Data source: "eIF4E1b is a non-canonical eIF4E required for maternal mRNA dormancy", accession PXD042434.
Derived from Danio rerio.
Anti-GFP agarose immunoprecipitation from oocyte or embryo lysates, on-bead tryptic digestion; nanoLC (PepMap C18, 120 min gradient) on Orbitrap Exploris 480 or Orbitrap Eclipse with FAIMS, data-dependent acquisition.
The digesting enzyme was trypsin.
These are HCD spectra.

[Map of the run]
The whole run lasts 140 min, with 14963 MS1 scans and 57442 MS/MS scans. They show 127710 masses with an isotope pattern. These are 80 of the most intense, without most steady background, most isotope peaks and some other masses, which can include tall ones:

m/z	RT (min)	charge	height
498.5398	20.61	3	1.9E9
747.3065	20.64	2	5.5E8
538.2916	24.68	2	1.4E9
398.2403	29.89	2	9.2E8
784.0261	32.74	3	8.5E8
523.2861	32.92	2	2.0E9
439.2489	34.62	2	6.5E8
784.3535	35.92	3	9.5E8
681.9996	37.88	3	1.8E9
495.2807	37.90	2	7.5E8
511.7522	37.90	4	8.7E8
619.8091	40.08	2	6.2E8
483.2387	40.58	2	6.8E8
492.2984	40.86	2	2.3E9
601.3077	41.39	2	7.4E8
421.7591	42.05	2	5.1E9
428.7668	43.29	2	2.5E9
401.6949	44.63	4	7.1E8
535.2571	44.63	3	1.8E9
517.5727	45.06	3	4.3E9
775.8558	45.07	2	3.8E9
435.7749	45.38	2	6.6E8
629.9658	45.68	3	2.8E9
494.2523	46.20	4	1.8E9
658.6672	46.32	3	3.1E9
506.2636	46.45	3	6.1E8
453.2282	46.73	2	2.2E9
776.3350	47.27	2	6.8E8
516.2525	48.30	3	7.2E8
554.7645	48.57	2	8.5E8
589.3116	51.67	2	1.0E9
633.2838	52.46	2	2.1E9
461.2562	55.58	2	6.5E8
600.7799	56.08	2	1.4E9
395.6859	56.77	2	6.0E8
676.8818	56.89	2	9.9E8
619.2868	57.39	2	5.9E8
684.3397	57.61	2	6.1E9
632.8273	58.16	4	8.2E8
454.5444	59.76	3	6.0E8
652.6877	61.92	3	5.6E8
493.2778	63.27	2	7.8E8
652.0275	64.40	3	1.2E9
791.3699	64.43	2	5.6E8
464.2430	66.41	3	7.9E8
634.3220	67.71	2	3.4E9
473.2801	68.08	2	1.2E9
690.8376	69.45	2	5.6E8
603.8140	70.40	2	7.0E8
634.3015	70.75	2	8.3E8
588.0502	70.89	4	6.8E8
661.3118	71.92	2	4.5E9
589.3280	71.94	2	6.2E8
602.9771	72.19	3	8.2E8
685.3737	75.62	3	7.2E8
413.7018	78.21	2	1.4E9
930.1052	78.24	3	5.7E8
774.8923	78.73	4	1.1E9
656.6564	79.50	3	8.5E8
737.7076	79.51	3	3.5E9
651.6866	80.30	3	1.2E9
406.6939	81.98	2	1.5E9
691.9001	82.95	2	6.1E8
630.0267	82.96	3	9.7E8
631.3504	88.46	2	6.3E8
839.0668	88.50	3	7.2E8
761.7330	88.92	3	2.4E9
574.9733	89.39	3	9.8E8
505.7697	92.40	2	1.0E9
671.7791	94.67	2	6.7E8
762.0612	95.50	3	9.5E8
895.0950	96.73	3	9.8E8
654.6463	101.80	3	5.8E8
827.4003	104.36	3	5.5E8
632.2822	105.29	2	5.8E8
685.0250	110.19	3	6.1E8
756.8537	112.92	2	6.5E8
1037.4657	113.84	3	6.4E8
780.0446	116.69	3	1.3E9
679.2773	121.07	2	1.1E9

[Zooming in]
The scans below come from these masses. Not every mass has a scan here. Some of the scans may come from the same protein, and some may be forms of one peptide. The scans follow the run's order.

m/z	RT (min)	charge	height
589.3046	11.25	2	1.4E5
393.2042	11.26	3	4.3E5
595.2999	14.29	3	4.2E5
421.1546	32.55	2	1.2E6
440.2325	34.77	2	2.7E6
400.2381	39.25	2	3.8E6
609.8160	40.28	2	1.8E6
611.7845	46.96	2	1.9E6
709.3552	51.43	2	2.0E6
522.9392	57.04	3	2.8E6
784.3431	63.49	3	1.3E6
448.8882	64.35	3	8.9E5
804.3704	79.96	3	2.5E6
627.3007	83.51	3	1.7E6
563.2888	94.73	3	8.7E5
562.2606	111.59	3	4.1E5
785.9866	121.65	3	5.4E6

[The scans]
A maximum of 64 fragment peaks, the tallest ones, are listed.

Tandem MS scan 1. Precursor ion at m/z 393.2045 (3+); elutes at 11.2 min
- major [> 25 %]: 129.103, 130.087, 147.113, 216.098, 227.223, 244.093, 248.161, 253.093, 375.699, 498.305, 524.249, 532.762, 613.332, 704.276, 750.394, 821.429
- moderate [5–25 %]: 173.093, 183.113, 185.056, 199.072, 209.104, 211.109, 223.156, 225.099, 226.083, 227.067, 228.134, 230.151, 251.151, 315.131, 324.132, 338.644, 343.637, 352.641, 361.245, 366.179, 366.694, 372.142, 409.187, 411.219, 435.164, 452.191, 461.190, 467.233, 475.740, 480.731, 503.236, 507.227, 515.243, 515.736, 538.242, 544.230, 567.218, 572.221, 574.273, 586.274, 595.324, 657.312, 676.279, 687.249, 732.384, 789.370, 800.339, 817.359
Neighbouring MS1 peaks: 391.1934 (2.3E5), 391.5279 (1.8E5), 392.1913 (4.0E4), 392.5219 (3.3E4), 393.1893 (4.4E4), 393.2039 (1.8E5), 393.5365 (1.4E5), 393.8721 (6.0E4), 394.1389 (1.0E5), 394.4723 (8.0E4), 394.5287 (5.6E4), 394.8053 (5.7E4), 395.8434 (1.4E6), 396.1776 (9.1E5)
Explained peaks: y1-H2O+ (129.103) | y1-NH3+ (130.087) | y1+ (147.113) | internal AH (209.104) | b2-NH3+ (211.109) | internal NE-CO (216.098) | internal HI-CO (223.156) | internal HD-CO (225.099) | internal NE-H2O (226.083) | b2+ (228.134) | y2-H2O+ (230.151) | internal NE (244.093) | y2+ (248.161) | internal HI (251.151) | internal HD (253.093) | internal NEA (315.131) | internal AHD (324.132) | y3+ (361.245) | internal DHI (366.179) | y6-H2O++ (366.694) | y6++ (375.699) | b7++ (409.187) | y7++ (411.219) | internal NEAH (452.191) | internal AHDH (461.190) | y8++ (475.740) | y4+ (498.305) | internal HDHI (503.236) | y9-NH3++ (524.249) | y9++ (532.762) | y5-H2O+ (595.324) | y5+ (613.332) | y6-H2O+ (732.384) | y6+ (750.394) | a7+ (789.370) | b7-NH3+ (800.339) | b7+ (817.359) | y7+ (821.429)
Peptide candidates:
* INEAHDHITK (secure)
Source protein: Gamma-soluble NSF attachment protein (napgb, Q6DGJ7)

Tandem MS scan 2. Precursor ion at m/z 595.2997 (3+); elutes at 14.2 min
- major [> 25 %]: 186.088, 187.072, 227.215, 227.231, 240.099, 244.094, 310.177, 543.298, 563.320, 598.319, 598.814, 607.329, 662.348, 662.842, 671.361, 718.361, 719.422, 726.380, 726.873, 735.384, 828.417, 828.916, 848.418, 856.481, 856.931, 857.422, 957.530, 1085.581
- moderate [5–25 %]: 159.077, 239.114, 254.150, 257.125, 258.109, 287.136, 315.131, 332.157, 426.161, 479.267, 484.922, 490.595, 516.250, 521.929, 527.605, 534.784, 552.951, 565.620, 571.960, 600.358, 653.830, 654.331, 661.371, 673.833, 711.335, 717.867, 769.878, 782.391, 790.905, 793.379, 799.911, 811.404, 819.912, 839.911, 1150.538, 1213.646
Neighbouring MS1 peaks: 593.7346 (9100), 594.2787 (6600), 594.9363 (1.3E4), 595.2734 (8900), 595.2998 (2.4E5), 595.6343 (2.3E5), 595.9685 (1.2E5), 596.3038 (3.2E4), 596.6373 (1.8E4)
Explained peaks: nothing assigned
Peptide candidates: unknown

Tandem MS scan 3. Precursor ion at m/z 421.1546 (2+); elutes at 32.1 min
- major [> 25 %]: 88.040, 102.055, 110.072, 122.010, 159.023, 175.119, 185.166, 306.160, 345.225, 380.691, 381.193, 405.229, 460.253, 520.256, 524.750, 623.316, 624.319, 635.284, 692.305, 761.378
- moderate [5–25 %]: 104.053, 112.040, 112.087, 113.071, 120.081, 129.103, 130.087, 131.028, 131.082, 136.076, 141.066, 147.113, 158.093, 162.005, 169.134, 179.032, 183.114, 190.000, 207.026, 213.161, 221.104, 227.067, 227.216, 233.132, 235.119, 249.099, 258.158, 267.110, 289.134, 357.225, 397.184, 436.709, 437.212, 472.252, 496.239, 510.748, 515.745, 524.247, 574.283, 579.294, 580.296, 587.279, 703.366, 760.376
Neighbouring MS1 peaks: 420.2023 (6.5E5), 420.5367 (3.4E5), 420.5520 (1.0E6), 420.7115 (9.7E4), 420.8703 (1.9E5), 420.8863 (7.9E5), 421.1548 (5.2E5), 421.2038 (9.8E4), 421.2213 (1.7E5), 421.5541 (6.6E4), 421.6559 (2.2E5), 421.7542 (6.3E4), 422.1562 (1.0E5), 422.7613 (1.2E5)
Explained peaks: immonium D (88.040) | immonium M (104.053) | immonium R-NH3 (112.087) | a1+ (122.010) | y1-NH3+ (158.093) | y1+ (175.119) | a2+ (179.032) | b2+ (207.026) | y2-NH3+ (289.134) | y2+ (306.160) | y3+ (405.229) | y4+ (520.256) | y5+ (635.284) | y6+ (692.305)
Peptide candidates:
* C[+45.9877]GDDVMR (probable)
Source protein: Uncharacterized protein wu:fi34b01 (wu:fi34b01, A0A8M1PUL9)

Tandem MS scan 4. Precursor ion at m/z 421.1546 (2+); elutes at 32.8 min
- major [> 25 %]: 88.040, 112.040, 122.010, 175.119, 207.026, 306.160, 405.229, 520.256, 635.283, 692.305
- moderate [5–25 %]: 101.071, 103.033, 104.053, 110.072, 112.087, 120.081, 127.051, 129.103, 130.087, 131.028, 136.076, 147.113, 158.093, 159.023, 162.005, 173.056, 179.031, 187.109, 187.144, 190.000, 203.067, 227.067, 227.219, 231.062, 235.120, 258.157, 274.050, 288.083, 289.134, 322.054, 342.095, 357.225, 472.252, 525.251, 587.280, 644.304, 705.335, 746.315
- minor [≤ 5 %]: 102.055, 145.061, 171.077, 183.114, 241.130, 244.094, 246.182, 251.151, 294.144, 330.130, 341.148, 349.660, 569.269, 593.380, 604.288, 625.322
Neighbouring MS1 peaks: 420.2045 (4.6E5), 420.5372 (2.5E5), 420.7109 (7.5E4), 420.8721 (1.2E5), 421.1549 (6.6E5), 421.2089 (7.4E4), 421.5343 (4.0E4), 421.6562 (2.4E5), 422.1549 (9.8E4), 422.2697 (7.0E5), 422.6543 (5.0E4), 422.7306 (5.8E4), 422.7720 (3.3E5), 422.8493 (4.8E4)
Same precursor as scan 3. Recurring here: scan 3's b2+, y1+, y2+, y3+, y4+, y5+ and y6+.
Explained peaks: immonium D (88.040) | immonium M (104.053) | immonium R-NH3 (112.087) | a1+ (122.010) | internal GD-CO (145.061) | y1-NH3+ (158.093) | internal GD (173.056) | y1+ (175.119) | a2+ (179.031) | internal DD-CO (203.067) | b2+ (207.026) | internal DD (231.062) | internal GDD (288.083) | y2-NH3+ (289.134) | y2+ (306.160) | b3+ (322.054) | internal DDV (330.130) | y3+ (405.229) | y4+ (520.256) | y5+ (635.283) | y6+ (692.305)
Peptide candidates:
* C[+45.9877]GDDVMR (probable)
Source protein: Uncharacterized protein wu:fi34b01 (wu:fi34b01, A0A8M1PUL9)

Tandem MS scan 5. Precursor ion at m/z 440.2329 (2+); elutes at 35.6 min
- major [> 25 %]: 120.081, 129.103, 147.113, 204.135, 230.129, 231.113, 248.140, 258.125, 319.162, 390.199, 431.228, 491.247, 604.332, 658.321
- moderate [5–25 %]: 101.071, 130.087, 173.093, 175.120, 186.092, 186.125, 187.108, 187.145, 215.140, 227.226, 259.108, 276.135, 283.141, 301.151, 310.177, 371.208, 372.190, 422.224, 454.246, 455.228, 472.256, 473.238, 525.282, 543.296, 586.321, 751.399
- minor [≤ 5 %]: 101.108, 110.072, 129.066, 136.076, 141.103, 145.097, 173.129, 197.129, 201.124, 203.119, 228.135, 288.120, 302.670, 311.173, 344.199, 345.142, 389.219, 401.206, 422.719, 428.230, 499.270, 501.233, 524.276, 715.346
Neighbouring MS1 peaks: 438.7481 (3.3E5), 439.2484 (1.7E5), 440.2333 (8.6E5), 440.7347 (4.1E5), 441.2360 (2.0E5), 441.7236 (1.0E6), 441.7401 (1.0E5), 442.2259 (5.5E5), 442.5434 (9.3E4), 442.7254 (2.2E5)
Explained peaks: a1+ (101.071) | immonium K (101.108) | immonium F (120.081) | y1-H2O+ (129.103) | y1-NH3+ (130.087) | internal TA-CO (145.097) | y1+ (147.113) | internal TA (173.093) | y2-H2O+ (186.125) | y2-NH3+ (187.108) | internal LT-CO (187.145) | internal LT-H2O (197.129) | y2+ (204.135) | internal LT (215.140) | a2+ (248.140) | b2-H2O+ (258.125) | b2-NH3+ (259.108) | b2+ (276.135) | internal TAD (288.120) | y3-H2O+ (301.151) | y6++ (302.670) | y3+ (319.162) | internal TADG (345.142) | b3-H2O+ (371.208) | b3-NH3+ (372.190) | b3+ (389.219) | y4+ (390.199) | internal LTAD (401.206) | prec-H2O++ (431.228) | b4-H2O+ (472.256) | b4-NH3+ (473.238) | y5+ (491.247) | b5-H2O+ (543.296) | y6-H2O+ (586.321) | y6+ (604.332) | b6-H2O+ (658.321) | b7-H2O+ (715.346) | y7+ (751.399)
Peptide candidates:
* QFLTADGK (secure)
Source protein: Dolichyl-phosphate beta-glucosyltransferase (alg5, A0A8M1NAE9)

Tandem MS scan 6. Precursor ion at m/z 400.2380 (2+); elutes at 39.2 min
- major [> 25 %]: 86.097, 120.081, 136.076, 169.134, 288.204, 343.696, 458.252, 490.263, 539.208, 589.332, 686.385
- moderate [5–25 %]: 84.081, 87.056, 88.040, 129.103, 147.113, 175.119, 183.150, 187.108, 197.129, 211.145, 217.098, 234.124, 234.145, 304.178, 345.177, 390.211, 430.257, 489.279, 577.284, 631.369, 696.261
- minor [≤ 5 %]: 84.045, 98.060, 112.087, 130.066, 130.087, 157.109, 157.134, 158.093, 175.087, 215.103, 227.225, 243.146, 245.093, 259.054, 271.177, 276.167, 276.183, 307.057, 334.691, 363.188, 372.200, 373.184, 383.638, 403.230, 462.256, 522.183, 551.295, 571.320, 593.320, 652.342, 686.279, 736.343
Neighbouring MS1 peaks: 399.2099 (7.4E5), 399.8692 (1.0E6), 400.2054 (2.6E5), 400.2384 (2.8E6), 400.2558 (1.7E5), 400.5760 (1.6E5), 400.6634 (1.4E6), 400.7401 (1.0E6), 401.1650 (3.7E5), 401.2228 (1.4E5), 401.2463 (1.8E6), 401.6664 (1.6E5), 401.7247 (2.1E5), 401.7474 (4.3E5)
Explained peaks: immonium L/I (86.097) | immonium D (88.040) | immonium R-NH3 (112.087) | y1-H2O+ (157.109) | y1-NH3+ (158.093) | internal PV-CO (169.134) | y1+ (175.119) | a2+ (183.150) | internal VS (187.108) | internal PV (197.129) | b2+ (211.145) | y2-NH3+ (271.177) | y2+ (288.204) | y6-H2O++ (334.691) | y6++ (343.696) | y3+ (403.230) | y4+ (490.263) | y5-H2O+ (571.320) | y5+ (589.332) | y6+ (686.385)
Peptide candidates:
* LPVSDLR (secure)
Source protein: Uncharacterized protein wu:fi34b01 (wu:fi34b01, A0A8M1PUL9)

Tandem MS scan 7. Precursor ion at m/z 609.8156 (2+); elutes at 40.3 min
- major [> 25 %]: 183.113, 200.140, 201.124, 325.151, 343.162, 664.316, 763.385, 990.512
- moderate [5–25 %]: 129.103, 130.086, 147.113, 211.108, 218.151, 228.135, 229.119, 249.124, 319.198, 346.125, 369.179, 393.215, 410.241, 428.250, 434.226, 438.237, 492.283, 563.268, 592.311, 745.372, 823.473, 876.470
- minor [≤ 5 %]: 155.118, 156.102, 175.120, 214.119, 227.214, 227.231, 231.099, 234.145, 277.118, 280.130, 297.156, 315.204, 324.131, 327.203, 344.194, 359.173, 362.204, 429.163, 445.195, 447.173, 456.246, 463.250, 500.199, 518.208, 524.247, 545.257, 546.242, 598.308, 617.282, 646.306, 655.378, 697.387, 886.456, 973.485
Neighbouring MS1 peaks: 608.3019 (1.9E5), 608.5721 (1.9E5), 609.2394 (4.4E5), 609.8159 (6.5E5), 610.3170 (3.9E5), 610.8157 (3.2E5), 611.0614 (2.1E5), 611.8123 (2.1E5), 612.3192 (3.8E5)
Explained peaks: y1-H2O+ (129.103) | y1-NH3+ (130.086) | y1+ (147.113) | y2-H2O+ (200.140) | a2+ (201.124) | b2-H2O+ (211.108) | internal VN (214.119) | y2+ (218.151) | internal NI (228.135) | b2+ (229.119) | internal TE (231.099) | y3+ (319.198) | b3-H2O+ (325.151) | internal VNI (327.203) | b3+ (343.162) | internal TED (346.125) | a4+ (428.250) | y4+ (434.226) | b4-H2O+ (438.237) | internal VTED (445.195) | internal TEDT (447.173) | b4+ (456.246) | y5-H2O+ (545.257) | y5-NH3+ (546.242) | y5+ (563.268) | y6-H2O+ (646.306) | y6+ (664.316) | y7-H2O+ (745.372) | y7+ (763.385) | y8+ (876.470) | y9-NH3+ (973.485) | y9+ (990.512)
Peptide candidates:
* EVNIVTEDTAK (secure)
Source protein: Si:ch211-167b20.8 (ppp1r3f, A0A0R4IXC4)

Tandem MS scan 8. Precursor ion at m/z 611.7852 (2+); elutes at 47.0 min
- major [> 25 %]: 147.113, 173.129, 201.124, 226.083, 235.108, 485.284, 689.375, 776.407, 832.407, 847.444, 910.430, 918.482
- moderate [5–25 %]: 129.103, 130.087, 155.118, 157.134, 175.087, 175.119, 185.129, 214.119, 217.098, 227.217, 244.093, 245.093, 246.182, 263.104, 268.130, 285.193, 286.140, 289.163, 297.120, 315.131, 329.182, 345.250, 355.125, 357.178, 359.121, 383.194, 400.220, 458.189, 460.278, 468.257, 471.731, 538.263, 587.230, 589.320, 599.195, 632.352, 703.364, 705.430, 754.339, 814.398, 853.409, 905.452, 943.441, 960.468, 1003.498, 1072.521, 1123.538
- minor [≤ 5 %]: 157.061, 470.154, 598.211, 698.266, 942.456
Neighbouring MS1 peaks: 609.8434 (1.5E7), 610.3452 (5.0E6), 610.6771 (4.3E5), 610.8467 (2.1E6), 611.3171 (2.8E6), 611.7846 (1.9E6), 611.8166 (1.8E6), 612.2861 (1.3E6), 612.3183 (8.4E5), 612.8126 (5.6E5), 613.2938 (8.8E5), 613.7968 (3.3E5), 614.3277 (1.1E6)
Explained peaks: y1-H2O+ (129.103) | y1-NH3+ (130.087) | y1+ (147.113) | a2+ (235.108) | b2-H2O+ (245.093) | y2+ (246.182) | b2+ (263.104) | y3+ (345.250) | internal NED (359.121) | internal NEDV (458.189) | y4+ (460.278) | y8-H2O++ (471.731) | y5+ (589.320) | y6+ (703.364) | y7-H2O+ (814.398) | y7+ (832.407) | y8-H2O+ (942.456) | y8-NH3+ (943.441) | y8+ (960.468)
Peptide candidates:
* DFQENEDVVK (secure)
Source protein: Si:ch211-167b20.8 (ppp1r3f, A0A0R4IXC4)

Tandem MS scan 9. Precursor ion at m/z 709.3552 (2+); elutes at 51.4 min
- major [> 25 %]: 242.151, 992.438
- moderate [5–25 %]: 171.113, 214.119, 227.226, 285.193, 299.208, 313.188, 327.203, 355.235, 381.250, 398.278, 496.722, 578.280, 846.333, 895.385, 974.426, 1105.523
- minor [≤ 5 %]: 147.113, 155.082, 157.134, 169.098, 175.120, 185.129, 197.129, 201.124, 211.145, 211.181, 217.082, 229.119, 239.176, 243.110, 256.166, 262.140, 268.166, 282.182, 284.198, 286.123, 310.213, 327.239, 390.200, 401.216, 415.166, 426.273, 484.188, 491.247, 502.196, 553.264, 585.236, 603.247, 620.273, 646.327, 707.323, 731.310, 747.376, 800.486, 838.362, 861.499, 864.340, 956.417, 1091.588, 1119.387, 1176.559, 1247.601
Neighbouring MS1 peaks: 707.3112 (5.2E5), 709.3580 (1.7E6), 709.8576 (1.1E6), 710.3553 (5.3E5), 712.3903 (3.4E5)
Explained peaks: y1+ (147.113) | internal PG (155.082) | internal AL-CO (157.134) | b2+ (171.113) | internal AL (185.129) | internal LP (211.145) | internal AAA (214.119) | internal ES (217.082) | b3+ (242.151) | internal AAL (256.166) | y2+ (262.140) | internal LPG (268.166) | internal ALP (282.182) | a4+ (285.193) | internal PGM (286.123) | b4+ (313.188) | internal AAAL (327.203) | y3+ (390.200) | a5+ (398.278) | internal PGME (415.166) | b5+ (426.273) | y4+ (491.247) | y9++ (496.722) | internal PGMES (502.196) | y10++ (553.264) | y5+ (578.280) | internal PGMEST (603.247) | y6+ (707.323) | y7+ (838.362) | y8+ (895.385) | y9-H2O+ (974.426) | y9+ (992.438) | y10+ (1105.523) | y11+ (1176.559) | y12+ (1247.601)
Peptide candidates:
* VAAALPGMESTQDK (secure)
Source protein: RAB6A, member RAS oncogene family (rab6a, A9ULS4)

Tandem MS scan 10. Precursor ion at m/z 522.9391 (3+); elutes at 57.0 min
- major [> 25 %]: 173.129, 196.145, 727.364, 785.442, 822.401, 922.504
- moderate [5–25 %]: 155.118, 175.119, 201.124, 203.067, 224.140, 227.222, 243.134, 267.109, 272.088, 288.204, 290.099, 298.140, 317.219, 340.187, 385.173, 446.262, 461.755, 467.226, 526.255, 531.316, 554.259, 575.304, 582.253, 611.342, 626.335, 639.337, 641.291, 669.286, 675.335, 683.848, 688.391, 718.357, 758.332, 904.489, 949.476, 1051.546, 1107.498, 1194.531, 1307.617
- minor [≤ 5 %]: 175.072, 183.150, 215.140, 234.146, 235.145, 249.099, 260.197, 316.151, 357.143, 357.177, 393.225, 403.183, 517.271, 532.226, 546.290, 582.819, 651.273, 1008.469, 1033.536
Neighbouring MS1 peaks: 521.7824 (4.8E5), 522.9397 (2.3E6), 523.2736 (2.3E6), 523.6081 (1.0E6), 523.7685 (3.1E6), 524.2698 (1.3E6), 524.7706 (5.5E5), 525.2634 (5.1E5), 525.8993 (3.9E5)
Explained peaks: a2+ (173.129) | internal SD-CO (175.072) | b2+ (201.124) | internal SD (203.067) | internal LE-CO (215.140) | internal LE (243.134) | internal EH-H2O (249.099) | y2+ (260.197) | internal EH (267.109) | internal SDS-H2O (272.088) | internal SDS (290.099) | b3-H2O+ (298.140) | b3+ (316.151) | y3+ (317.219) | internal PLE (340.187) | b4-H2O+ (385.173) | y7++ (393.225) | b4+ (403.183) | y4+ (446.262) | y8++ (461.755) | internal SLEH (467.226) | internal PLEEG (526.255) | y5+ (575.304) | y10++ (582.819) | y11++ (626.335) | internal PLEEGI (639.337) | y12-NH3++ (675.335) | y12++ (683.848) | y6+ (688.391) | y13-H2O++ (718.357) | y13++ (727.364) | y7+ (785.442) | y8-H2O+ (904.489) | y8+ (922.504) | y9-H2O+ (1033.536) | y9+ (1051.546) | b12+ (1307.617)
Peptide candidates:
* LSDSLEHPLEEGIK (secure)
Source protein: Si:ch211-167b20.8 (ppp1r3f, A0A0R4IXC4)

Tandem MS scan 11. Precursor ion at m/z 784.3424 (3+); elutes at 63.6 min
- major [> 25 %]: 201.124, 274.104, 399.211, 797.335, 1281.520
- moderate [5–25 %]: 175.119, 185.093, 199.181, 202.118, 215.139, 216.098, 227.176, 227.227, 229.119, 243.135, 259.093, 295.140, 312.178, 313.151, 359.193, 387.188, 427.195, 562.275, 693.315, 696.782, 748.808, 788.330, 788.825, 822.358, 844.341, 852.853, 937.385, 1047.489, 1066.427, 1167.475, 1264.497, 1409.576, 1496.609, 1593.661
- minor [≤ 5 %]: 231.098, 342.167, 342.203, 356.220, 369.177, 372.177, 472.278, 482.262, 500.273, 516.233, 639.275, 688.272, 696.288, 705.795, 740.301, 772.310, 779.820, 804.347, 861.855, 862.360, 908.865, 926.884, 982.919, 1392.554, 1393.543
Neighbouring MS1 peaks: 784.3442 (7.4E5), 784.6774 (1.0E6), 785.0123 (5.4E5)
Explained peaks: y1+ (175.119) | internal PS (185.093) | internal IL-CO (199.181) | internal DI-CO (201.124) | internal LE-CO (215.139) | internal SQ (216.098) | internal IL (227.176) | internal DI (229.119) | internal TE (231.098) | internal LE (243.135) | internal EE (259.093) | b3+ (274.104) | internal PSQ-H2O (295.140) | y2+ (312.178) | internal PSQ (313.151) | internal DIL (342.203) | internal ILE (356.220) | a4+ (359.193) | b4-H2O+ (369.177) | internal LEE (372.177) | b4+ (387.188) | y3+ (399.211) | internal PSQN (427.195) | a5+ (472.278) | b5-H2O+ (482.262) | b5+ (500.273) | y4+ (562.275) | y5+ (693.315) | y11-H2O++ (696.288) | y11-NH3++ (696.782) | y12-NH3++ (740.301) | y12++ (748.808) | y13-H2O++ (788.330) | y13-NH3++ (788.825) | y13++ (797.335) | y6-H2O+ (804.347) | y6+ (822.358) | y14-H2O++ (852.853) | y14++ (861.855) | y14++ isotope (862.360) | y7+ (937.385) | y16++ (982.919) | y8+ (1066.427) | y9+ (1167.475) | y10-NH3+ (1264.497) | y10+ (1281.520) | y11-NH3+ (1392.554) | y11+ (1409.576) | y12+ (1496.609) | y13+ (1593.661)
Peptide candidates:
* SADILEEPSQNTEDEMYSHR (secure)
Source protein: Si:ch211-167b20.8 (ppp1r3f, A0A0R4IXC4)

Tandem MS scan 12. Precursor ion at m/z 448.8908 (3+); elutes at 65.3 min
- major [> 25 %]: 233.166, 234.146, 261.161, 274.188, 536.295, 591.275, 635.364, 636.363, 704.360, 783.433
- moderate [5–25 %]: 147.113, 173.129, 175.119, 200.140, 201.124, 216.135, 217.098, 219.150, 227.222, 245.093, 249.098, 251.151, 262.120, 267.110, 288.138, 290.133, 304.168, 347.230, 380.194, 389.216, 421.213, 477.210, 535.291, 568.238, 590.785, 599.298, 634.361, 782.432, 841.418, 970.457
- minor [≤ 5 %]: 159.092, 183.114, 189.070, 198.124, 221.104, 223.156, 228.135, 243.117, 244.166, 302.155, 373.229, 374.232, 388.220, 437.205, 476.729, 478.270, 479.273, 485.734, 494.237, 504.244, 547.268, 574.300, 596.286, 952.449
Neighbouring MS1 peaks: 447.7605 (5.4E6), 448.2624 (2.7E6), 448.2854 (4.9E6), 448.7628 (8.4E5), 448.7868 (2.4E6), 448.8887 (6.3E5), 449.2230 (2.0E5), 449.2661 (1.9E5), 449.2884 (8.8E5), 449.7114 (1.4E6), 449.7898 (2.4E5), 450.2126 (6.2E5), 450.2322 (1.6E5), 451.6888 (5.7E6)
Explained peaks: y1+ (175.119) | b2-NH3+ (245.093) | b2+ (262.120) | y2+ (274.188) | internal LEH (380.194) | y3+ (389.216) | b7++ (421.213) | y8-H2O++ (476.729) | y8++ (485.734) | internal NLEH (494.237) | b4+ (504.244) | y10-NH3++ (590.785) | y5+ (591.275) | y10++ (599.298) | y6+ (704.360) | b7+ (841.418) | y8-H2O+ (952.449) | y8+ (970.457)
Peptide candidates:
* FNLEHLSDDVR (secure)
Source protein: Uncharacterized protein wu:fi34b01 (wu:fi34b01, A0A8M1PUL9)

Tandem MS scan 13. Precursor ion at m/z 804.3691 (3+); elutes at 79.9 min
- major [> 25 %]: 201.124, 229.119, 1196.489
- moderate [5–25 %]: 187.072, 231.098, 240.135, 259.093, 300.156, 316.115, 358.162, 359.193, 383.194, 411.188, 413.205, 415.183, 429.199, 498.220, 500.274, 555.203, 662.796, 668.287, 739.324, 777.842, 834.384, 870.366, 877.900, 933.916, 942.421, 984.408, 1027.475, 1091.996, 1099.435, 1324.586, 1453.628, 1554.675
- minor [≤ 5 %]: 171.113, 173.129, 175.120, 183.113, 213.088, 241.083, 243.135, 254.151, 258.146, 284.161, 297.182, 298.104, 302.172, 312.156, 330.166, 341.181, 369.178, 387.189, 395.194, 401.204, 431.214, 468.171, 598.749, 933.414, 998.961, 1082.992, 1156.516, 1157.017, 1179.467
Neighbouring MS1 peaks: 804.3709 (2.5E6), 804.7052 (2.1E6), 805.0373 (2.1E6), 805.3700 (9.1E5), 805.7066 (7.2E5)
Explained peaks: internal GL (171.113) | y1+ (175.120) | internal EG (187.072) | a2+ (201.124) | internal PD (213.088) | b2+ (229.119) | internal TE (231.098) | internal EK-H2O (240.135) | internal EE-H2O (241.083) | internal LE (243.135) | internal EK (258.146) | internal EE (259.093) | internal SIT-H2O (284.161) | internal EEG-H2O (298.104) | internal EGL (300.156) | internal SIT (302.172) | internal EEG (316.115) | a3+ (330.166) | internal KPD (341.181) | b3+ (358.162) | internal TEK (359.193) | a4+ (387.189) | b4+ (415.183) | internal EEGL (429.199) | internal ESIT (431.214) | y4+ (468.171) | y5+ (555.203) | y11++ (598.749) | y12++ (662.796) | y6+ (668.287) | y7+ (739.324) | y14++ (777.842) | y15++ (834.384) | y8+ (870.366) | y16++ (877.900) | y17-H2O++ (933.414) | y17-NH3++ (933.916) | y17++ (942.421) | y9+ (984.408) | y18++ (998.961) | y19++ (1027.475) | y20-H2O++ (1082.992) | y20++ (1091.996) | y10+ (1099.435) | y21++ (1156.516) | y21++ isotope (1157.017) | y11-NH3+ (1179.467) | y11+ (1196.489) | y12+ (1324.586) | y13+ (1453.628) | y14+ (1554.675)
Peptide candidates:
* VEEGLESITEKPDNMAISC[+45.9877]GSR (probable)
Source protein: Dolichyl-phosphate beta-glucosyltransferase (alg5, A0A8M1NAE9)

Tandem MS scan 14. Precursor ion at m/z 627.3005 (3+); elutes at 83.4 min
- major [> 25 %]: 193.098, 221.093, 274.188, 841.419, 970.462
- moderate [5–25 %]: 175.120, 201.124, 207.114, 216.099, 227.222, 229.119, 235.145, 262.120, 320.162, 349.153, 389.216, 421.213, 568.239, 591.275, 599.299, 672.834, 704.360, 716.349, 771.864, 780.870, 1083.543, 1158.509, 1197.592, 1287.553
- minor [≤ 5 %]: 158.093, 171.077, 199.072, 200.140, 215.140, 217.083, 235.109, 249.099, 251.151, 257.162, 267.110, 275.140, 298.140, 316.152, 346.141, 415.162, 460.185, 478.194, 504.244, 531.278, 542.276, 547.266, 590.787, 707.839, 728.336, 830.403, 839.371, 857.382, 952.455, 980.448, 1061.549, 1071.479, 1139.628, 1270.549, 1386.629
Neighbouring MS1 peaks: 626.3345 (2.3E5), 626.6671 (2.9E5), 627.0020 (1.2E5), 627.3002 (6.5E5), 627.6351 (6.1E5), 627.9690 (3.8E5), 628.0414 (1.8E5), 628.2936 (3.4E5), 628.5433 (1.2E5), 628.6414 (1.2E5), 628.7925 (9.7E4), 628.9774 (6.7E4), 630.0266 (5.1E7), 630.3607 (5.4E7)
Against scan 12, the neutral mass is about 535.23 Da heavier. Recurring here: scan 12's y1+, y2+, y3+, y5+, y6+, y8+ and y10++.
Explained peaks: y1-NH3+ (158.093) | y1+ (175.120) | a2+ (193.098) | internal ES-H2O (199.072) | internal LS (201.124) | internal SF-CO (207.114) | internal ES (217.083) | b2+ (221.093) | internal VE (229.119) | internal SF (235.109) | internal EH-H2O (249.099) | internal HL (251.151) | y2-NH3+ (257.162) | internal FN (262.120) | internal EH (267.110) | y2+ (274.188) | internal VES-H2O (298.140) | internal VES (316.152) | b3+ (320.162) | internal SFN (349.153) | y3+ (389.216) | y7++ (421.213) | internal ESFN (478.194) | y4+ (504.244) | y9++ (542.276) | y10-NH3++ (590.787) | y5+ (591.275) | y10++ (599.299) | y11++ (672.834) | y6+ (704.360) | y12-NH3++ (707.839) | y12++ (716.349) | y13-H2O++ (771.864) | y13++ (780.870) | y14++ (830.403) | y7+ (841.419) | y8-H2O+ (952.455) | y8+ (970.462) | y9+ (1083.543) | y10+ (1197.592)
Peptide candidates:
* GYVESFNLEHLSDDVR (secure)
Source protein: Uncharacterized protein wu:fi34b01 (wu:fi34b01, A0A8M1PUL9)

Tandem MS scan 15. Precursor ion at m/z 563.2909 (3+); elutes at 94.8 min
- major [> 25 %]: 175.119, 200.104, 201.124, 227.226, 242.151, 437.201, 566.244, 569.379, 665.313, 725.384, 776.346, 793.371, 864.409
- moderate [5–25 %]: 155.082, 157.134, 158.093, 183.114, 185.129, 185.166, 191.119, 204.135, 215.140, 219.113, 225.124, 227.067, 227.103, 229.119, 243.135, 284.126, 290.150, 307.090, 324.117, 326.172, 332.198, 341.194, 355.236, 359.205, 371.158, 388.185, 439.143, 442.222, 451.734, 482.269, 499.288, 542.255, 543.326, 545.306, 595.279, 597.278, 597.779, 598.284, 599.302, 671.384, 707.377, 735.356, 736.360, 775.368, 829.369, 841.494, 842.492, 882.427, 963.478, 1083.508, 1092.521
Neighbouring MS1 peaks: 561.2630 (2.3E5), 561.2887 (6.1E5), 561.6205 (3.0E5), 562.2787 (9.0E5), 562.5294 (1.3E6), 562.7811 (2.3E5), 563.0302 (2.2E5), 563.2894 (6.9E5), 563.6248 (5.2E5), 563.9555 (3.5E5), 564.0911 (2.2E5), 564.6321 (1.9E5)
Explained peaks: internal GP (155.082) | y1-NH3+ (158.093) | y1+ (175.119) | internal LS-H2O (183.114) | internal AQ (200.104) | internal LS (201.124) | internal EL-CO (215.140) | b2-NH3+ (225.124) | internal PE (227.103) | internal EV (229.119) | b2+ (242.151) | internal EL (243.135) | internal GPE (284.126) | y2-NH3+ (307.090) | y2+ (324.117) | internal PEV (326.172) | b3+ (355.236) | internal SGPE (371.158) | y6-H2O++ (388.185) | y3+ (437.201) | b5+ (499.288) | y4+ (566.244) | y5+ (665.313) | b7-H2O+ (707.377) | b7+ (725.384) | y6-H2O+ (775.368) | y6-NH3+ (776.346) | y6+ (793.371) | y7+ (864.409) | y8+ (963.478) | y9+ (1092.521)
Peptide candidates:
* LQLSGPEVAQVELC[+45.9877]R (probable)
Source protein: Uncharacterized protein wu:fi34b01 (wu:fi34b01, A0A8M1PUL9)
Probably mixed in: LAFAYLEDLQAEFHEQHGK, charge 4, m/z 562.28; its peaks: b2+ (185.129) | y2+ (204.135) | b3+ (332.198) | y3+ (341.194) | y6+ (735.356) | y7+ (882.427)

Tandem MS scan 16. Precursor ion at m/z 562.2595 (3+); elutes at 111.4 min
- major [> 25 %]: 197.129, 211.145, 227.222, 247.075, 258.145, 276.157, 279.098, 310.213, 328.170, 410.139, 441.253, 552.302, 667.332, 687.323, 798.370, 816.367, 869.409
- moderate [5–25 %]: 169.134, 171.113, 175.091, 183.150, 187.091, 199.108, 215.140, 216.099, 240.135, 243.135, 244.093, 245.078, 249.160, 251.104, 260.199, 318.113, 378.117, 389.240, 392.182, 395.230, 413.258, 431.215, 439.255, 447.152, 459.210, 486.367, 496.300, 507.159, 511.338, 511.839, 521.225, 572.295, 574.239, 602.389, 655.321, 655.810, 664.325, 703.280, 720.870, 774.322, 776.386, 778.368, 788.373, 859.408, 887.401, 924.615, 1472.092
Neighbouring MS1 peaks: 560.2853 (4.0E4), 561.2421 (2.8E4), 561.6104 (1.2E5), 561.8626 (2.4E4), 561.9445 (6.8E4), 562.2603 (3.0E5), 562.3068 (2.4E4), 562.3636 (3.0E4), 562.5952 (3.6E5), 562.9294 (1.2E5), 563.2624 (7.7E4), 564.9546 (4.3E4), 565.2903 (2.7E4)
Explained peaks: internal PV-CO (169.134) | a2+ (183.150) | internal PV (197.129) | b2+ (211.145) | internal LE-CO (215.140) | internal LE (243.135) | internal DE (245.078) | internal MD (247.075) | internal DY-CO (251.104) | y2-H2O+ (258.145) | y2+ (276.157) | internal DY (279.098) | b3+ (310.213) | internal AMD (318.113) | internal PVM (328.170) | internal MMD (378.117) | y3+ (389.240) | internal DYL (392.182) | internal MDY (410.139) | a4+ (413.258) | b4+ (441.253) | internal MDEA (447.152) | internal PVMM (459.210) | internal MMDE (507.159) | internal DYLE (521.225) | y4+ (552.302) | b5+ (572.295) | internal PVMMD (574.239) | y5+ (667.332) | b6+ (687.323) | internal PVMMDE (703.280) | a7+ (788.373) | y6+ (798.370) | b7+ (816.367) | a8+ (859.408) | y7+ (869.409) | b8+ (887.401)
Peptide candidates:
* LPVMMDEAMDYLEK (secure)
Source protein: Dolichyl-phosphate beta-glucosyltransferase (alg5, A0A8M1NAE9)

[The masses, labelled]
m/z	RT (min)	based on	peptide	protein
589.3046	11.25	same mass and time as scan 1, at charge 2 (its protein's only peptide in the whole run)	INEAHDHITK	napgb (rests on one peptide)
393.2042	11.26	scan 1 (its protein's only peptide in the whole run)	INEAHDHITK	napgb (rests on one peptide)
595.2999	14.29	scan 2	no label	-
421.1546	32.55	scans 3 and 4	C[+45.9877]GDDVMR	wu:fi34b01
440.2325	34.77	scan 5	QFLTADGK	alg5
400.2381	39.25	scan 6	LPVSDLR	wu:fi34b01
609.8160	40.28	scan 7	EVNIVTEDTAK	ppp1r3f
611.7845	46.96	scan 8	DFQENEDVVK	ppp1r3f
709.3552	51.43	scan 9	VAAALPGMESTQDK	rab6a
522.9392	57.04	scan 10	LSDSLEHPLEEGIK	ppp1r3f
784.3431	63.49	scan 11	SADILEEPSQNTEDEMYSHR	ppp1r3f
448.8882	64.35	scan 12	FNLEHLSDDVR	wu:fi34b01
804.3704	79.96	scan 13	VEEGLESITEKPDNMAISC[+45.9877]GSR	alg5
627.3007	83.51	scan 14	GYVESFNLEHLSDDVR	wu:fi34b01
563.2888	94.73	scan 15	LQLSGPEVAQVELC[+45.9877]R	wu:fi34b01
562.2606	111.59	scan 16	LPVMMDEAMDYLEK	alg5
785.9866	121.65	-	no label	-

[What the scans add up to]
- Scans 3, 4, 6, 12, 14 and 15: 5 peptides of Uncharacterized protein wu:fi34b01 (wu:fi34b01, A0A8M1PUL9). These scans cover residues 54-69, 72-78 and 104-125 of its 598 residues.
- Scans 5, 13 and 16: 3 peptides of Dolichyl-phosphate beta-glucosyltransferase (alg5, A0A8M1NAE9). These scans cover residues 51-58, 86-99 and 182-203 of its 330 residues.
- Scans 7, 8, 10 and 11: 4 peptides of Si:ch211-167b20.8 (ppp1r3f, A0A0R4IXC4). These scans cover residues 722-731, 768-778, 810-829 and 925-938 of its 1148 residues.